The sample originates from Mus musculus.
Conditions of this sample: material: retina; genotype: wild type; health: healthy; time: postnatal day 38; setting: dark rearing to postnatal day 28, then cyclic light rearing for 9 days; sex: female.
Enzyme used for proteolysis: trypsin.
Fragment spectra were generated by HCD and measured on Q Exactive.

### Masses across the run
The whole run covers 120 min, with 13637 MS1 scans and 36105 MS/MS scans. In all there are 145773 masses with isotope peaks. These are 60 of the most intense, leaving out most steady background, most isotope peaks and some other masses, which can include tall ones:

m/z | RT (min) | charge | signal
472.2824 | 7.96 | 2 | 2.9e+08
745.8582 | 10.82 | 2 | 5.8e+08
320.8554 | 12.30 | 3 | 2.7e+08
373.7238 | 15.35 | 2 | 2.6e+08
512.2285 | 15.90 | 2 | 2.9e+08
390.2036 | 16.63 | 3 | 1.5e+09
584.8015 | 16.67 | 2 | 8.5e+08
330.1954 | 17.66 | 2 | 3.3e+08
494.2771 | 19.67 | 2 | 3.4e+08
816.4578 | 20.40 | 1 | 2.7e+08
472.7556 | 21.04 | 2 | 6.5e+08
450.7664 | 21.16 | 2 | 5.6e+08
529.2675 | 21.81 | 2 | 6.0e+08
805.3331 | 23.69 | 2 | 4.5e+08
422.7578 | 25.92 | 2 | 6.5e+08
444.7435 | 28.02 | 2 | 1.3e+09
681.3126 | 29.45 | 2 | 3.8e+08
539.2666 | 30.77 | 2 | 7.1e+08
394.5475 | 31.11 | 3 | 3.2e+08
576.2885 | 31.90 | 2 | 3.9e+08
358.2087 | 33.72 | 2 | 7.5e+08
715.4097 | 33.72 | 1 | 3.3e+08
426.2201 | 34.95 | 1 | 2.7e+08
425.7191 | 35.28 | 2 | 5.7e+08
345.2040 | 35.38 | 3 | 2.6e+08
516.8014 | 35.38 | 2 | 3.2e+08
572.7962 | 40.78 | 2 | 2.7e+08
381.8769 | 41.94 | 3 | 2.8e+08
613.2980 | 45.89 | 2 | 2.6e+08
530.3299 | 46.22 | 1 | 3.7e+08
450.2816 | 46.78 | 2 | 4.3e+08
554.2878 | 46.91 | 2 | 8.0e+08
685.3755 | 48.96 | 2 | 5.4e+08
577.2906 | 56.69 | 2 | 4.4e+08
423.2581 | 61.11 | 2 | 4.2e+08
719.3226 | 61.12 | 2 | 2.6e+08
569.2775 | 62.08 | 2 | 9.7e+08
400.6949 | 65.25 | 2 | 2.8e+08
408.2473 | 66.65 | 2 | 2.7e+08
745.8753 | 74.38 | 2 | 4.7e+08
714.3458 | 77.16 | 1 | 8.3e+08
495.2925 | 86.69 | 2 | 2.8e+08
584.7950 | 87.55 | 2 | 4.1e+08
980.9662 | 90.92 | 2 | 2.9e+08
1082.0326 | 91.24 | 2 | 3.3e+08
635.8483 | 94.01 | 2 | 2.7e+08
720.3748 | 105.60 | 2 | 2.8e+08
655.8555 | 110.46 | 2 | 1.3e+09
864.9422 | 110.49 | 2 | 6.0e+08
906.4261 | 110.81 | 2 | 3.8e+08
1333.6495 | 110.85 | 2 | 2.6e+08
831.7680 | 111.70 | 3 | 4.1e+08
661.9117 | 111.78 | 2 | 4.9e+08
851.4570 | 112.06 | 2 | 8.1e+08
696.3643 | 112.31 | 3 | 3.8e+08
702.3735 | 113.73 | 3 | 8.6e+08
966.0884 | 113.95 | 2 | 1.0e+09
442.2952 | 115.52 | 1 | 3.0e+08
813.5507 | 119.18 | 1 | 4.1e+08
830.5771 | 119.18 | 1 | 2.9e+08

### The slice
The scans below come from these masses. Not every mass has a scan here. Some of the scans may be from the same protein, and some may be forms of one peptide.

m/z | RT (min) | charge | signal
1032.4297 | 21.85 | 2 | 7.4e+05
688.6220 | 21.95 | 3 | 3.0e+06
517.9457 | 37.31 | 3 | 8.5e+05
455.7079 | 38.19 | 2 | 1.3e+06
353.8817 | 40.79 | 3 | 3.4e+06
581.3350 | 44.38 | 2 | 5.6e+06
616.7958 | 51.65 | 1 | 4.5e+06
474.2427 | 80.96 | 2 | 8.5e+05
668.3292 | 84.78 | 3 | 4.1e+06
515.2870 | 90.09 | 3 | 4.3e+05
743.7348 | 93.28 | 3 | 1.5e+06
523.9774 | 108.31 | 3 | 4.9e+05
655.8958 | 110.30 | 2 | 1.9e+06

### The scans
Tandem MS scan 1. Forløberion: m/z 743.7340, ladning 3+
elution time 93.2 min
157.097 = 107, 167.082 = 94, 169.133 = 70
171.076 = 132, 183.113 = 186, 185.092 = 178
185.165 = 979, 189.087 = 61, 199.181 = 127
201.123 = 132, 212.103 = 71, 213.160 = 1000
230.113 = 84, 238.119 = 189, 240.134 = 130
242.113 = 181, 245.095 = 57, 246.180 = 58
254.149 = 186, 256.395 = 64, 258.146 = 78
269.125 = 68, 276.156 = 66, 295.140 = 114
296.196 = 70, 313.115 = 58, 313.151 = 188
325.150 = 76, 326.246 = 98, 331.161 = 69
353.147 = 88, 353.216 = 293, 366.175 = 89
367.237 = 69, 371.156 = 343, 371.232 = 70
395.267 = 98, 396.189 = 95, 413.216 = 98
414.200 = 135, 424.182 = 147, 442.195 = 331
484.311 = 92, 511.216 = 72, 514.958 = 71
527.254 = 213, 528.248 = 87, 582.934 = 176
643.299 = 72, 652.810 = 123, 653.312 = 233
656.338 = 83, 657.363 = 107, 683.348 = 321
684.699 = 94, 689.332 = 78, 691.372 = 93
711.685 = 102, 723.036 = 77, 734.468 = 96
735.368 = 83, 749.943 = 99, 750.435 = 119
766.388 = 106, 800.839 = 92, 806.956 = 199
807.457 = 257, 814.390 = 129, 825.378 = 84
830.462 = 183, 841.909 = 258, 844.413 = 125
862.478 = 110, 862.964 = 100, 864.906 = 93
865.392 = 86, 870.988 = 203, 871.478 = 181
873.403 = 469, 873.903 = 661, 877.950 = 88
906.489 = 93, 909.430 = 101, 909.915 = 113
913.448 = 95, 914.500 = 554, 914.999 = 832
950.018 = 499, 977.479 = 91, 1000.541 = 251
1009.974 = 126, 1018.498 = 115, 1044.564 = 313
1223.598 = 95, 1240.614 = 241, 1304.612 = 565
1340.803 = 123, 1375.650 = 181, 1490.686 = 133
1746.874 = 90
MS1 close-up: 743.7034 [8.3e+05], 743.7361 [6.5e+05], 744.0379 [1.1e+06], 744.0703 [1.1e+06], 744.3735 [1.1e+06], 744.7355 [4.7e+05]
Marked peaks: 246.180 (y2) | 1340.803 (y11) | 749.943 (y13 2+) | 806.956 (y14 2+) | 870.988 (y15 2+) | 914.500 (y16 2+) | 950.018 (y17 2+) | 1000.541 (y18 2+) | 230.113 (b3) | 331.161 (b4) | 862.478 (y15-NH3 2+) | 212.103 (b3-H2O) | 313.151 (b4-H2O) | 807.457 (y14 2+ 13C) | 914.999 (y16 2+ 13C)
Peptide: AASTASQNSAIINDRLQELVK
Confidence: 0.90
From: Cyclic nucleotide-gated channel beta-1 (Cngb1, E1AZ71)

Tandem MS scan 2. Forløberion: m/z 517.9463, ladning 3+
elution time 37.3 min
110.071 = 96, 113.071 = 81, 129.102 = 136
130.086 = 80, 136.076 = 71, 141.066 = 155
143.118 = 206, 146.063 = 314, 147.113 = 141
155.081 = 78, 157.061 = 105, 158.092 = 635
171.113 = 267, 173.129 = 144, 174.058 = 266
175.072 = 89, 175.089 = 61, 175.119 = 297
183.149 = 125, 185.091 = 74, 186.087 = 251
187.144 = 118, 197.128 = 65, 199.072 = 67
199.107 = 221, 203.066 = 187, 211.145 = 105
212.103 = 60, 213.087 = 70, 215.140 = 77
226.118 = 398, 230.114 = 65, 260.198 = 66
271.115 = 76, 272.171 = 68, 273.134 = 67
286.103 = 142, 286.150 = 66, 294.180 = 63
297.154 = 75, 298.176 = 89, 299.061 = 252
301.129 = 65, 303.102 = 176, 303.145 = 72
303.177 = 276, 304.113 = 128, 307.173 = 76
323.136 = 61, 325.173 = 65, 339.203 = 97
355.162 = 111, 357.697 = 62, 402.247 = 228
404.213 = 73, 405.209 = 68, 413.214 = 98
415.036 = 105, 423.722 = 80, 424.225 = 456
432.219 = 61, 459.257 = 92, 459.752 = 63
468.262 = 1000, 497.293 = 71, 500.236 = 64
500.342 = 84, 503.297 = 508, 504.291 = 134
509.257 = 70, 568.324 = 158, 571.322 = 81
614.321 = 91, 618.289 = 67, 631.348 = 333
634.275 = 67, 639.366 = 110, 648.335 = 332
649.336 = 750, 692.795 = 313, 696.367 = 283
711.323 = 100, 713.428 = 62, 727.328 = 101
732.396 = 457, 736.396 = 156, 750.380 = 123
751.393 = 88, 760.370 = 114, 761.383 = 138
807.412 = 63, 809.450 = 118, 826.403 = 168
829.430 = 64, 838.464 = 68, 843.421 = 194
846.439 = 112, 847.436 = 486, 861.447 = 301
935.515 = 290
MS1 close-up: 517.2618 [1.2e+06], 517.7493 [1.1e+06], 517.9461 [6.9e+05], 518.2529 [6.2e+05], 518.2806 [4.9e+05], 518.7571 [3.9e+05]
Marked peaks: 147.113 (y1) | 497.293 (y4) | 568.324 (y5) | 639.366 (y6) | 838.464 (y9) | 935.515 (y10) | 468.262 (y10 2+) | 203.066 (b2) | 304.113 (b3) | 129.102 (y1-H2O) | 130.086 (y1-NH3) | 459.752 (y10-NH3 2+) | 286.103 (b3-H2O) | 500.236 (b5-H2O) | 175.072 (a2) | 110.071 (imm(H))
Peptide: SDTLTVPGAAAAGHRK
Confidence: 0.99
From: Cyclic nucleotide-gated channel beta-1 (Cngb1, E1AZ71)

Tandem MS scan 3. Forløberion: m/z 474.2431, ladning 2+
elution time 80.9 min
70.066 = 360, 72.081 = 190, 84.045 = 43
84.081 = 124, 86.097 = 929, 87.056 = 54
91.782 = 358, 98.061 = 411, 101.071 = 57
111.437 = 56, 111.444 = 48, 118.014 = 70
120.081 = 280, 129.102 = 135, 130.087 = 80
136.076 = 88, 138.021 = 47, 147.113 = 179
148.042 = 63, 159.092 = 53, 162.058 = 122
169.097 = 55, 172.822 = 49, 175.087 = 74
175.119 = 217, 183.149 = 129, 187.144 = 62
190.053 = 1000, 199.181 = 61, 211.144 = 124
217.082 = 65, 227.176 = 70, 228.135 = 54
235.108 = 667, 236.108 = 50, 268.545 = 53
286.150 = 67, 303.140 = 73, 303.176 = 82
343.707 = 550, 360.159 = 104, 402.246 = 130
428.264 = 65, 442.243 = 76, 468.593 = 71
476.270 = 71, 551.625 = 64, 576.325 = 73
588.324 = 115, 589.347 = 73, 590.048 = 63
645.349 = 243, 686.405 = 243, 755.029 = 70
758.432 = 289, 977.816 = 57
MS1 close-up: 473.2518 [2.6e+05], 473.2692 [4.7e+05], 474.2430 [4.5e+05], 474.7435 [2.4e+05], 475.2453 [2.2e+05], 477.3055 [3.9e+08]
Marked peaks: 175.119 (y1) | 303.176 (y2) | 402.246 (y3) | 588.324 (y4) | 645.349 (y5) | 758.432 (y6) | 190.053 (b1) | 303.140 (b2) | 360.159 (b3) | 286.150 (y2-NH3) | 162.058 (a1) | 442.243 (p-CH4SO 2+) | 72.081 (imm(V)) | 84.045 (imm(Q-NH3)) | 86.097 (imm(L/I)) | 101.071 (imm(Q)) | 159.092 (imm(W))
Peptide: [+42.0106]-M[+15.9949]LGWVQR
Confidence: 0.99
From: Cyclic nucleotide-gated channel beta-1 (Cngb1, E1AZ71)

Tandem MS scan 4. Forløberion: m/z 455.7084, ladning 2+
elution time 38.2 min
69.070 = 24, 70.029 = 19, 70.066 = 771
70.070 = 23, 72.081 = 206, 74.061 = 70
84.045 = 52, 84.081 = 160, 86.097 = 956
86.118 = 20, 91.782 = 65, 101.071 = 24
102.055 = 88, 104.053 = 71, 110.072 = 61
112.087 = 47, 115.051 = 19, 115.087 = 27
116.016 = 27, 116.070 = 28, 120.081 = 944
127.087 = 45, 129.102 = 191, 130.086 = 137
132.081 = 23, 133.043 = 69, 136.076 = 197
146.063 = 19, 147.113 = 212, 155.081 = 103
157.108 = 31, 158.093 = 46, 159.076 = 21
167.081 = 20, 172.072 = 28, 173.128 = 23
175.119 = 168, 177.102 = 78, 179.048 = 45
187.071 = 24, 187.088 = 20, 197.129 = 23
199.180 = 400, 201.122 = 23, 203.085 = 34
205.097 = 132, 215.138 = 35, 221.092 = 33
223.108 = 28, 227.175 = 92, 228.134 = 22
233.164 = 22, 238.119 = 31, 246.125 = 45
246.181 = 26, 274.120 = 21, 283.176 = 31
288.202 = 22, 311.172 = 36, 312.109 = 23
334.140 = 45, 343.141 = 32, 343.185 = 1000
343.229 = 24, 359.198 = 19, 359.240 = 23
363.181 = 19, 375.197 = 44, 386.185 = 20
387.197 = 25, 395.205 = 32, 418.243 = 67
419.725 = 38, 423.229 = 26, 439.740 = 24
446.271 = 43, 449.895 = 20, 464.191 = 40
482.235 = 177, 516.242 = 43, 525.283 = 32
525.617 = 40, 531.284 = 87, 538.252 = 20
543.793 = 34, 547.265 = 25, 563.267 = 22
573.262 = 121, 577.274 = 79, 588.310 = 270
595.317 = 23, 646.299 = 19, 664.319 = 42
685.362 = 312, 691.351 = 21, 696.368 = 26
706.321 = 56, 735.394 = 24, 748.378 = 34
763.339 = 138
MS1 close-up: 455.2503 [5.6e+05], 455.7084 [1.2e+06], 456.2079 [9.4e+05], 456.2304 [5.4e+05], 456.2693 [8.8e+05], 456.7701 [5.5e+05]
Marked peaks: nothing assigned
Peptide: no peptide assigned
Several fragments fit a peptide of similar m/z: RTEEGPTLSYGR, charge 3, m/z 455.90; its peaks: 175.119 (y1) | 387.197 (b3) | 395.205 (y3) | 482.235 (y4) | 516.242 (b4) | 573.262 (b5) | 595.317 (y5) | 696.368 (y6)

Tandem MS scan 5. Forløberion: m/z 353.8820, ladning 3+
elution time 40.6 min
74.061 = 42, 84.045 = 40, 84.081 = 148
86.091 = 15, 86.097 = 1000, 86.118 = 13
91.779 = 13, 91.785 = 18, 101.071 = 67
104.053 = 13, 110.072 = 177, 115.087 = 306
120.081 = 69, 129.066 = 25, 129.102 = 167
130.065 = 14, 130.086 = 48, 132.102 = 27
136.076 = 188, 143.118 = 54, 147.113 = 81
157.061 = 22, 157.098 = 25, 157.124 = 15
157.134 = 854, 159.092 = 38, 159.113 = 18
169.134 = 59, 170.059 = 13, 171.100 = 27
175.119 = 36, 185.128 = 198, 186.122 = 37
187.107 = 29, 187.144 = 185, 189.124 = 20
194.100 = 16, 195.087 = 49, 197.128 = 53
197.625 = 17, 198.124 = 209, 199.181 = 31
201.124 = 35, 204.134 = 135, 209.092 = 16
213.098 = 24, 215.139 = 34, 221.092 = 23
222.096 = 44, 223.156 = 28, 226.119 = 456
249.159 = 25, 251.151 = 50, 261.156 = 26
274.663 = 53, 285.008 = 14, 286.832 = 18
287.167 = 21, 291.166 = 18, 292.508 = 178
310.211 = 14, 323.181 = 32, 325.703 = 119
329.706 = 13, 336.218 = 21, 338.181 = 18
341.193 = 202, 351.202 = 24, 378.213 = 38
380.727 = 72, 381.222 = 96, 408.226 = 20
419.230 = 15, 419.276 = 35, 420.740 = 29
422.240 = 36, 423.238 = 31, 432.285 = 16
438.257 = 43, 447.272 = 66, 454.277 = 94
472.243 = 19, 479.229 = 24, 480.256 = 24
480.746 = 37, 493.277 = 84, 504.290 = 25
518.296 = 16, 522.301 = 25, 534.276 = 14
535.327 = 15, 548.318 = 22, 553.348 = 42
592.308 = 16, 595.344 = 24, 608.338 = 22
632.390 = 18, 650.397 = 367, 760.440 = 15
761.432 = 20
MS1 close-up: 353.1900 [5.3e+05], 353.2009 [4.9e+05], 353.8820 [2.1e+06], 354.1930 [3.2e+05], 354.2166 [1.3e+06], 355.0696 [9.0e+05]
Marked peaks: 147.113 (y1) | 74.061 (y1 2+) | 204.134 (y2) | 341.193 (y3) | 171.100 (y3 2+) | 454.277 (y4) | 553.348 (y5) | 650.397 (y6) | 325.703 (y6 2+) | 438.257 (y8 2+) | 292.508 (y8 3+) | 185.128 (b2) | 129.102 (y1-H2O) | 130.086 (y1-NH3) | 186.122 (y2-H2O) | 187.107 (y2-NH3) | 323.181 (y3-H2O) | 761.432 (y7-NH3) | 381.222 (y7-NH3 2+) | 157.134 (a2) | 169.134 (internal PV-CO) | 195.087 (internal HG) | 197.128 (internal PV) | 198.124 (internal PQ-CO) | 223.156 (internal LH-CO) | 226.119 (internal PQ) | 251.151 (internal LH) | 310.211 (internal PVL) | 422.240 (internal PQPV) | 447.272 (internal PVLH) | 504.290 (internal PVLHG) | 535.327 (internal PQPVL) | 84.045 (imm(Q-NH3)) | 84.081 (imm(K-NH3)) | 86.097 (imm(L/I)) | 101.071 (imm(Q)) | 110.072 (imm(H))
Peptide: ALPQPVLHGK
Confidence: 0.99
From: Cyclic nucleotide-gated channel beta-1 (Cngb1, E1AZ71)

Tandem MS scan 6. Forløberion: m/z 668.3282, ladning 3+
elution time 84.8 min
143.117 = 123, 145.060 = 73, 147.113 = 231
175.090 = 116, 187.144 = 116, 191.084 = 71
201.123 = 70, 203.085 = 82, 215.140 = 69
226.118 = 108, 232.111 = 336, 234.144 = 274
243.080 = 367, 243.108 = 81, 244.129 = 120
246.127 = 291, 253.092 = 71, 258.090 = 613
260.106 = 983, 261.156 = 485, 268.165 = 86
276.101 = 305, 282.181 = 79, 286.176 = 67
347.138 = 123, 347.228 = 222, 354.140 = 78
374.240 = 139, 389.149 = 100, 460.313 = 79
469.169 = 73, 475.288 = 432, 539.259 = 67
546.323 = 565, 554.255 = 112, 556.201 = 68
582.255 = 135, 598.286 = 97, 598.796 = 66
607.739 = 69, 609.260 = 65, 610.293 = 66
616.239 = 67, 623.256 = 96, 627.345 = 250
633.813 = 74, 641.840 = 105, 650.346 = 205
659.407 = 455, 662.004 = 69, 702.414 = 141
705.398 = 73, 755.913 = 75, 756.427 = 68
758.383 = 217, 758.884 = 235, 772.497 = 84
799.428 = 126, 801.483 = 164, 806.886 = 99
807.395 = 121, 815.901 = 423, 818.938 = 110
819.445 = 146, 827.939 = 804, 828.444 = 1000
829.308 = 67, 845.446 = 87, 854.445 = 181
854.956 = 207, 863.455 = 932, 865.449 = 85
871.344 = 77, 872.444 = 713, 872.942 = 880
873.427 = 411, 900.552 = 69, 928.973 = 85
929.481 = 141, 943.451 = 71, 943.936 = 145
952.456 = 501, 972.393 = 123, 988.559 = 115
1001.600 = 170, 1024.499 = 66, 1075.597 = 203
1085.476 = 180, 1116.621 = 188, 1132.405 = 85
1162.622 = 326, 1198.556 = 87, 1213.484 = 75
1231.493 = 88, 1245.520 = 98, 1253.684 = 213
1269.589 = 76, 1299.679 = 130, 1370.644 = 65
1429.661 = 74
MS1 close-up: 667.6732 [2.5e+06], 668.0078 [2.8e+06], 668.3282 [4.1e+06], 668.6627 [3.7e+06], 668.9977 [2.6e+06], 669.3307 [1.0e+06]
Marked peaks: 147.113 (y1) | 261.156 (y2) | 374.240 (y3) | 475.288 (y4) | 546.323 (y5) | 659.407 (y6) | 772.497 (y7) | 988.559 (y9) | 1075.597 (y10) | 1162.622 (y11) | 1299.679 (y12) | 650.346 (y12 2+) | 758.383 (y14 2+) | 815.901 (y15 2+) | 872.444 (y16 2+) | 952.456 (y17 2+) | 260.106 (b2) | 1231.493 (b11) | 616.239 (b11 2+) | 244.129 (y2-NH3) | 641.840 (y12-NH3 2+) | 806.886 (y15-H2O 2+) | 807.395 (y15-NH3 2+) | 943.451 (y17-H2O 2+) | 943.936 (y17-NH3 2+) | 1213.484 (b11-H2O) | 232.111 (a2) | 268.165 (internal LAT-H2O) | 286.176 (internal LAT) | 354.140 (internal SEH) | 389.149 (internal C[+57.0215]ID) | 469.169 (internal DSEH) | 758.884 (y14 2+ 13C) | 872.942 (y16 2+ 13C)
Peptide: VC[+57.0215]IDSEHSSDTLLATLNK
Confidence: 0.99
From: Copper transport protein ATOX1 (Atox1, O08997)

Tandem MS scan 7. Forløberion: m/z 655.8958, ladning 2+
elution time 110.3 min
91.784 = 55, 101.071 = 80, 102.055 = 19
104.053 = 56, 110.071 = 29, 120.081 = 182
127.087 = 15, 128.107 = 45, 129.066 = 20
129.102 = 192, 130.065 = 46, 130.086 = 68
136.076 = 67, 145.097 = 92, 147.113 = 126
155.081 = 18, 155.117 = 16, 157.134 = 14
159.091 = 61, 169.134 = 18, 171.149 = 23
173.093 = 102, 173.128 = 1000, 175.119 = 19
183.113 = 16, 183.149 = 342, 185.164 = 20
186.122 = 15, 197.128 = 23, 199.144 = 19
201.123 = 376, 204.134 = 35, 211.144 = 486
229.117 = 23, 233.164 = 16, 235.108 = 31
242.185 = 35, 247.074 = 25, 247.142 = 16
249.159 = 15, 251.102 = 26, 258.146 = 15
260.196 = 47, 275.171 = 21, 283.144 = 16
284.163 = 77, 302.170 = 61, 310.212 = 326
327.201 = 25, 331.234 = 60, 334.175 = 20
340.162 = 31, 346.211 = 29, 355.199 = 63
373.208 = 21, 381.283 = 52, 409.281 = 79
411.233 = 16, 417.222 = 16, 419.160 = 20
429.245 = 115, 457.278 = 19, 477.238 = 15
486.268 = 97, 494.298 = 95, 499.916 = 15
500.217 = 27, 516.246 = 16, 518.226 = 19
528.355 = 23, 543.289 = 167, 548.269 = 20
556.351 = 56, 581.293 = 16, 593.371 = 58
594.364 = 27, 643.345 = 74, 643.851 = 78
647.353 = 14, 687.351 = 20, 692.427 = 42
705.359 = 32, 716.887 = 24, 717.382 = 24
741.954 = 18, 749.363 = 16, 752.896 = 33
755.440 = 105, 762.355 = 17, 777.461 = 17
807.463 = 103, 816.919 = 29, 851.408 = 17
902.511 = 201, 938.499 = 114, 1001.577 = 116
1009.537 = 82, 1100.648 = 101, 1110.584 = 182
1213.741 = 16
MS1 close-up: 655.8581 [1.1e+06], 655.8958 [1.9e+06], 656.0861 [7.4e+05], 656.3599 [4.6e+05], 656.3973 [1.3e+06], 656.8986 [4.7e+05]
Marked peaks: 147.113 (y1) | 204.134 (y2) | 275.171 (y3) | 429.245 (y5) | 486.268 (y6) | 543.289 (y7) | 755.440 (y9) | 902.511 (y10) | 1001.577 (y11) | 1100.648 (y12) | 211.144 (b2) | 310.212 (b3) | 409.281 (b4) | 556.351 (b5) | 129.102 (y1-H2O) | 130.086 (y1-NH3) | 186.122 (y2-H2O) | 258.146 (y3-NH3) | 183.149 (a2) | 381.283 (a4) | 528.355 (a5) | 327.201 (internal VLGG) | 346.211 (internal VVF) | 120.081 (imm(F))
Peptide: PLVVFVLGGPGAGK
Confidence: 0.99
From: UMP-CMP kinase (Cmpk1, Q9DBP5)

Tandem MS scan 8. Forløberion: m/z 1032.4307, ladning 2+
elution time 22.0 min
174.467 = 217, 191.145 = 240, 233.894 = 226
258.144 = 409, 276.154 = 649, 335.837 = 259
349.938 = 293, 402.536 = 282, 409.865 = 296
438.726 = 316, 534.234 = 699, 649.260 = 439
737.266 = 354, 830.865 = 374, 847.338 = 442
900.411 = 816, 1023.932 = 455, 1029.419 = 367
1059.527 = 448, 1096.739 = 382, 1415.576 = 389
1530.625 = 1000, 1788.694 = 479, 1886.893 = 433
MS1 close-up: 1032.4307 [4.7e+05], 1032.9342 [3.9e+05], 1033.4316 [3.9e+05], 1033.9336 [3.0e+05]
Marked peaks: 276.154 (y2) | 534.234 (y4) | 649.260 (y5) | 847.338 (y13 2+) | 900.411 (b7) | 1415.576 (b11) | 1530.625 (b12) | 1788.694 (b14) | 258.144 (y2-H2O) | 1023.932 (p-NH3 2+)
Peptide: IQEEREDEQEEDEEEK
Confidence: 0.90
From: Cyclic nucleotide-gated channel beta-1 (Cngb1, E1AZ71)

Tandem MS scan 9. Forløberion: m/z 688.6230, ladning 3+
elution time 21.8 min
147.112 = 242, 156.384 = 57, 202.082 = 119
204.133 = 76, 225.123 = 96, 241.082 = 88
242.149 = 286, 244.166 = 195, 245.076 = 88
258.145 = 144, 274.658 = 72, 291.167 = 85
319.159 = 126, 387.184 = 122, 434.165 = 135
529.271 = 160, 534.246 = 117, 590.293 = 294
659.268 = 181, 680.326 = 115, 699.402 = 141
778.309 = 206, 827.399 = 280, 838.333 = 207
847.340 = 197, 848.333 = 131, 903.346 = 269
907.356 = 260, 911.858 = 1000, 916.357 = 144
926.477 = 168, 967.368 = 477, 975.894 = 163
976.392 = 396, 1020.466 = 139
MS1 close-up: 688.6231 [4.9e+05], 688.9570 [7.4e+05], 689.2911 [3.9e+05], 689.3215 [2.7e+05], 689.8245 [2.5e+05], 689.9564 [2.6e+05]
Marked peaks: 147.112 (y1) | 534.246 (y4) | 778.309 (y6) | 907.356 (y7) | 847.340 (y13 2+) | 911.858 (y14 2+) | 975.894 (y15 2+) | 242.149 (b2) | 258.145 (y2-H2O) | 387.184 (y3-H2O) | 838.333 (y13-H2O 2+) | 903.346 (y14-NH3 2+) | 967.368 (y15-NH3 2+) | 225.123 (b2-NH3) | 245.076 (internal ED)
Peptide: IQEEREDEQEEDEEEK
Confidence: 0.90
From: Cyclic nucleotide-gated channel beta-1 (Cngb1, E1AZ71)

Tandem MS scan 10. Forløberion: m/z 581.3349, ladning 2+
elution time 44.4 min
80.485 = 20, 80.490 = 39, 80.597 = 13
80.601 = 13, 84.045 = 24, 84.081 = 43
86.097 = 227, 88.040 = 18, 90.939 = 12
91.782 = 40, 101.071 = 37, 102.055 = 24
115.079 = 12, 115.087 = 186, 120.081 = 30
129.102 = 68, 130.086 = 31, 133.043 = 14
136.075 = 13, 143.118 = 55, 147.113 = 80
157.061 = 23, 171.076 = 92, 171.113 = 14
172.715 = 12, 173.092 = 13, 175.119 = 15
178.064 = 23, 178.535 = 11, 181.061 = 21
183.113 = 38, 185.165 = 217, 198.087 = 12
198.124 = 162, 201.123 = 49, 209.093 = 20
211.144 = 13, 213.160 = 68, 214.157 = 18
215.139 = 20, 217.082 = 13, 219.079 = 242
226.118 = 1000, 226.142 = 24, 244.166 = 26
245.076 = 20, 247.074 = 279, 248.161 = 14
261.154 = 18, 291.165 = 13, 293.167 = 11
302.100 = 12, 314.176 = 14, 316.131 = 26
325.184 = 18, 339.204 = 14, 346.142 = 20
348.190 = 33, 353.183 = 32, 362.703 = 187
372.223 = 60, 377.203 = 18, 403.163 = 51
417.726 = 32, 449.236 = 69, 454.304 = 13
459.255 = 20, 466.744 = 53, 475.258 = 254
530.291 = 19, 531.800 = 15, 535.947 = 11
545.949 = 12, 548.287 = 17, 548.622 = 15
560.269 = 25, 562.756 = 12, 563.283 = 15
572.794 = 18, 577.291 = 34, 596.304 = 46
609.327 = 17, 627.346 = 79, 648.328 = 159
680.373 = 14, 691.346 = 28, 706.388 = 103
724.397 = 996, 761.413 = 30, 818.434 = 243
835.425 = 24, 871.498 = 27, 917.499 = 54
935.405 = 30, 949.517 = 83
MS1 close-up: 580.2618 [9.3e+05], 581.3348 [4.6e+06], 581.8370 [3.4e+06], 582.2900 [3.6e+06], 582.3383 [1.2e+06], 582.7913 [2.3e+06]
Marked peaks: 147.113 (y1) | 372.223 (y3) | 530.291 (y5) | 627.346 (y6) | 314.176 (y6 2+) | 724.397 (y7) | 362.703 (y7 2+) | 949.517 (y9) | 475.258 (y9 2+) | 531.800 (y10 2+) | 213.160 (b2) | 129.102 (y1-H2O) | 130.086 (y1-NH3) | 706.388 (y7-H2O) | 835.425 (y8-NH3) | 417.726 (y8-H2O 2+) | 466.744 (y9-NH3 2+) | 185.165 (a2) | 339.204 (internal LPQ) | 353.183 (internal PPGT) | 84.045 (imm(Q-NH3)) | 84.081 (imm(K-NH3)) | 86.097 (imm(L/I)) | 101.071 (imm(Q))
Peptide: VLPQPPGTPQK
Confidence: 0.99
From: Cyclic nucleotide-gated channel beta-1 (Cngb1, E1AZ71)

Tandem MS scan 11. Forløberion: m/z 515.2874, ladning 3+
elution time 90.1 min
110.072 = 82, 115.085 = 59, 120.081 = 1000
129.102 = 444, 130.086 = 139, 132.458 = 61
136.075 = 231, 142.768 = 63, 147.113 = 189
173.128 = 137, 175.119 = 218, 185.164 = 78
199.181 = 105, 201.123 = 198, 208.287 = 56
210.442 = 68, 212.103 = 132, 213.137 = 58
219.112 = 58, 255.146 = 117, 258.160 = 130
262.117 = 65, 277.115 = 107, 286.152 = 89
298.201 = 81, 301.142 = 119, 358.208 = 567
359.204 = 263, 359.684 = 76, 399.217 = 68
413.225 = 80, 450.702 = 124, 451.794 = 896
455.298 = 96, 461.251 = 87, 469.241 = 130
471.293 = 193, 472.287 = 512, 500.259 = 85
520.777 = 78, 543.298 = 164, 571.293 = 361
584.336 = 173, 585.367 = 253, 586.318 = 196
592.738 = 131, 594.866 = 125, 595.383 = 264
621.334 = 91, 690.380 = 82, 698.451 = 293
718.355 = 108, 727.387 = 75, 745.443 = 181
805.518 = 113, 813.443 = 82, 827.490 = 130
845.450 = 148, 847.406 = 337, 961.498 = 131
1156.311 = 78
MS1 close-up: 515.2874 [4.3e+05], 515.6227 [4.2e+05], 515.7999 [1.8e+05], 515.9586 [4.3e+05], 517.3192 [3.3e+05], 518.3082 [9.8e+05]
Marked peaks: 147.113 (y1) | 358.208 (y3) | 471.293 (y4) | 586.318 (y5) | 813.443 (y7) | 455.298 (b5) | 584.336 (b6) | 845.450 (b8) | 129.102 (y1-H2O) | 130.086 (y1-NH3) | 120.081 (imm(F))
Peptide: KLGGVEFNIDLPNK
Confidence: 0.99
From: Copper transport protein ATOX1 (Atox1, O08997)

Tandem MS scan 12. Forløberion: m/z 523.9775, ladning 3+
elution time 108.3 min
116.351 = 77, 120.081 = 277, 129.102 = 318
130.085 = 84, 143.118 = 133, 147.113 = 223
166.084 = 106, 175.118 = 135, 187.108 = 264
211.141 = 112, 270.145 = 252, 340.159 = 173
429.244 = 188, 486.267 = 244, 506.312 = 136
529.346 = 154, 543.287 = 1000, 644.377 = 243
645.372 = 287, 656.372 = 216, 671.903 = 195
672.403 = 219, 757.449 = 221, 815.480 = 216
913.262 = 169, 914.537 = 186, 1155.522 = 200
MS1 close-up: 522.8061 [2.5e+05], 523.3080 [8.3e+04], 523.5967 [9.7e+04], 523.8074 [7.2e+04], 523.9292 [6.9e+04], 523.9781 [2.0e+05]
Relative to scan 7, the neutral mass is about 259.13 Da heavier. The peaks in common include that scan's y1, y5, y6 and y7. Moved by the same mass: that scan's b5 to 815.480 (b7 here).
Marked peaks: 147.113 (y1) | 429.244 (y5) | 486.267 (y6) | 543.287 (y7) | 656.372 (y8) | 815.480 (b7) | 129.102 (y1-H2O) | 130.085 (y1-NH3) | 187.108 (y2-NH3) | 120.081 (imm(F))
Peptide: MKPLVVFVLGGPGAGK
Confidence: 0.90
From: UMP-CMP kinase (Cmpk1, Q9DBP5)

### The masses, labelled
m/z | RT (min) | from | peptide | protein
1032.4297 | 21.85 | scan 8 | IQEEREDEQEEDEEEK | Cngb1
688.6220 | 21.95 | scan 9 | IQEEREDEQEEDEEEK | Cngb1
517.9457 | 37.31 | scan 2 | SDTLTVPGAAAAGHRK | Cngb1
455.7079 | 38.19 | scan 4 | unknown | -
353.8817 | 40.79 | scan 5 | ALPQPVLHGK | Cngb1
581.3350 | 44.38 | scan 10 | VLPQPPGTPQK | Cngb1
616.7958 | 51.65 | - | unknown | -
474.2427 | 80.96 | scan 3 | [+42.0106]-M[+15.9949]LGWVQR | Cngb1
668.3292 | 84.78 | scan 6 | VC[+57.0215]IDSEHSSDTLLATLNK | Atox1
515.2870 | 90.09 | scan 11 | KLGGVEFNIDLPNK | Atox1
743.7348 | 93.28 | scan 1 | AASTASQNSAIINDRLQELVK | Cngb1
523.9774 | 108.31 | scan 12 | MKPLVVFVLGGPGAGK | Cmpk1
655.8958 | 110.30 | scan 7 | PLVVFVLGGPGAGK | Cmpk1

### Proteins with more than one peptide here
- Scans 1, 2, 3, 5, 8, 9 and 10: 6 peptides of Cyclic nucleotide-gated channel beta-1 (Cngb1, E1AZ71). These scans cover residues 1-18, 293-302, 377-392, 574-589 and 629-649 of its 1325 residues.
- Scans 6 and 11: 2 peptides of Copper transport protein ATOX1 (Atox1, O08997). These scans cover residues 25-38 and 40-57 of its 68 residues.
- Scans 7 and 12: 2 peptides of UMP-CMP kinase (Cmpk1, Q9DBP5). These scans cover residues 1-16 of its 196 residues.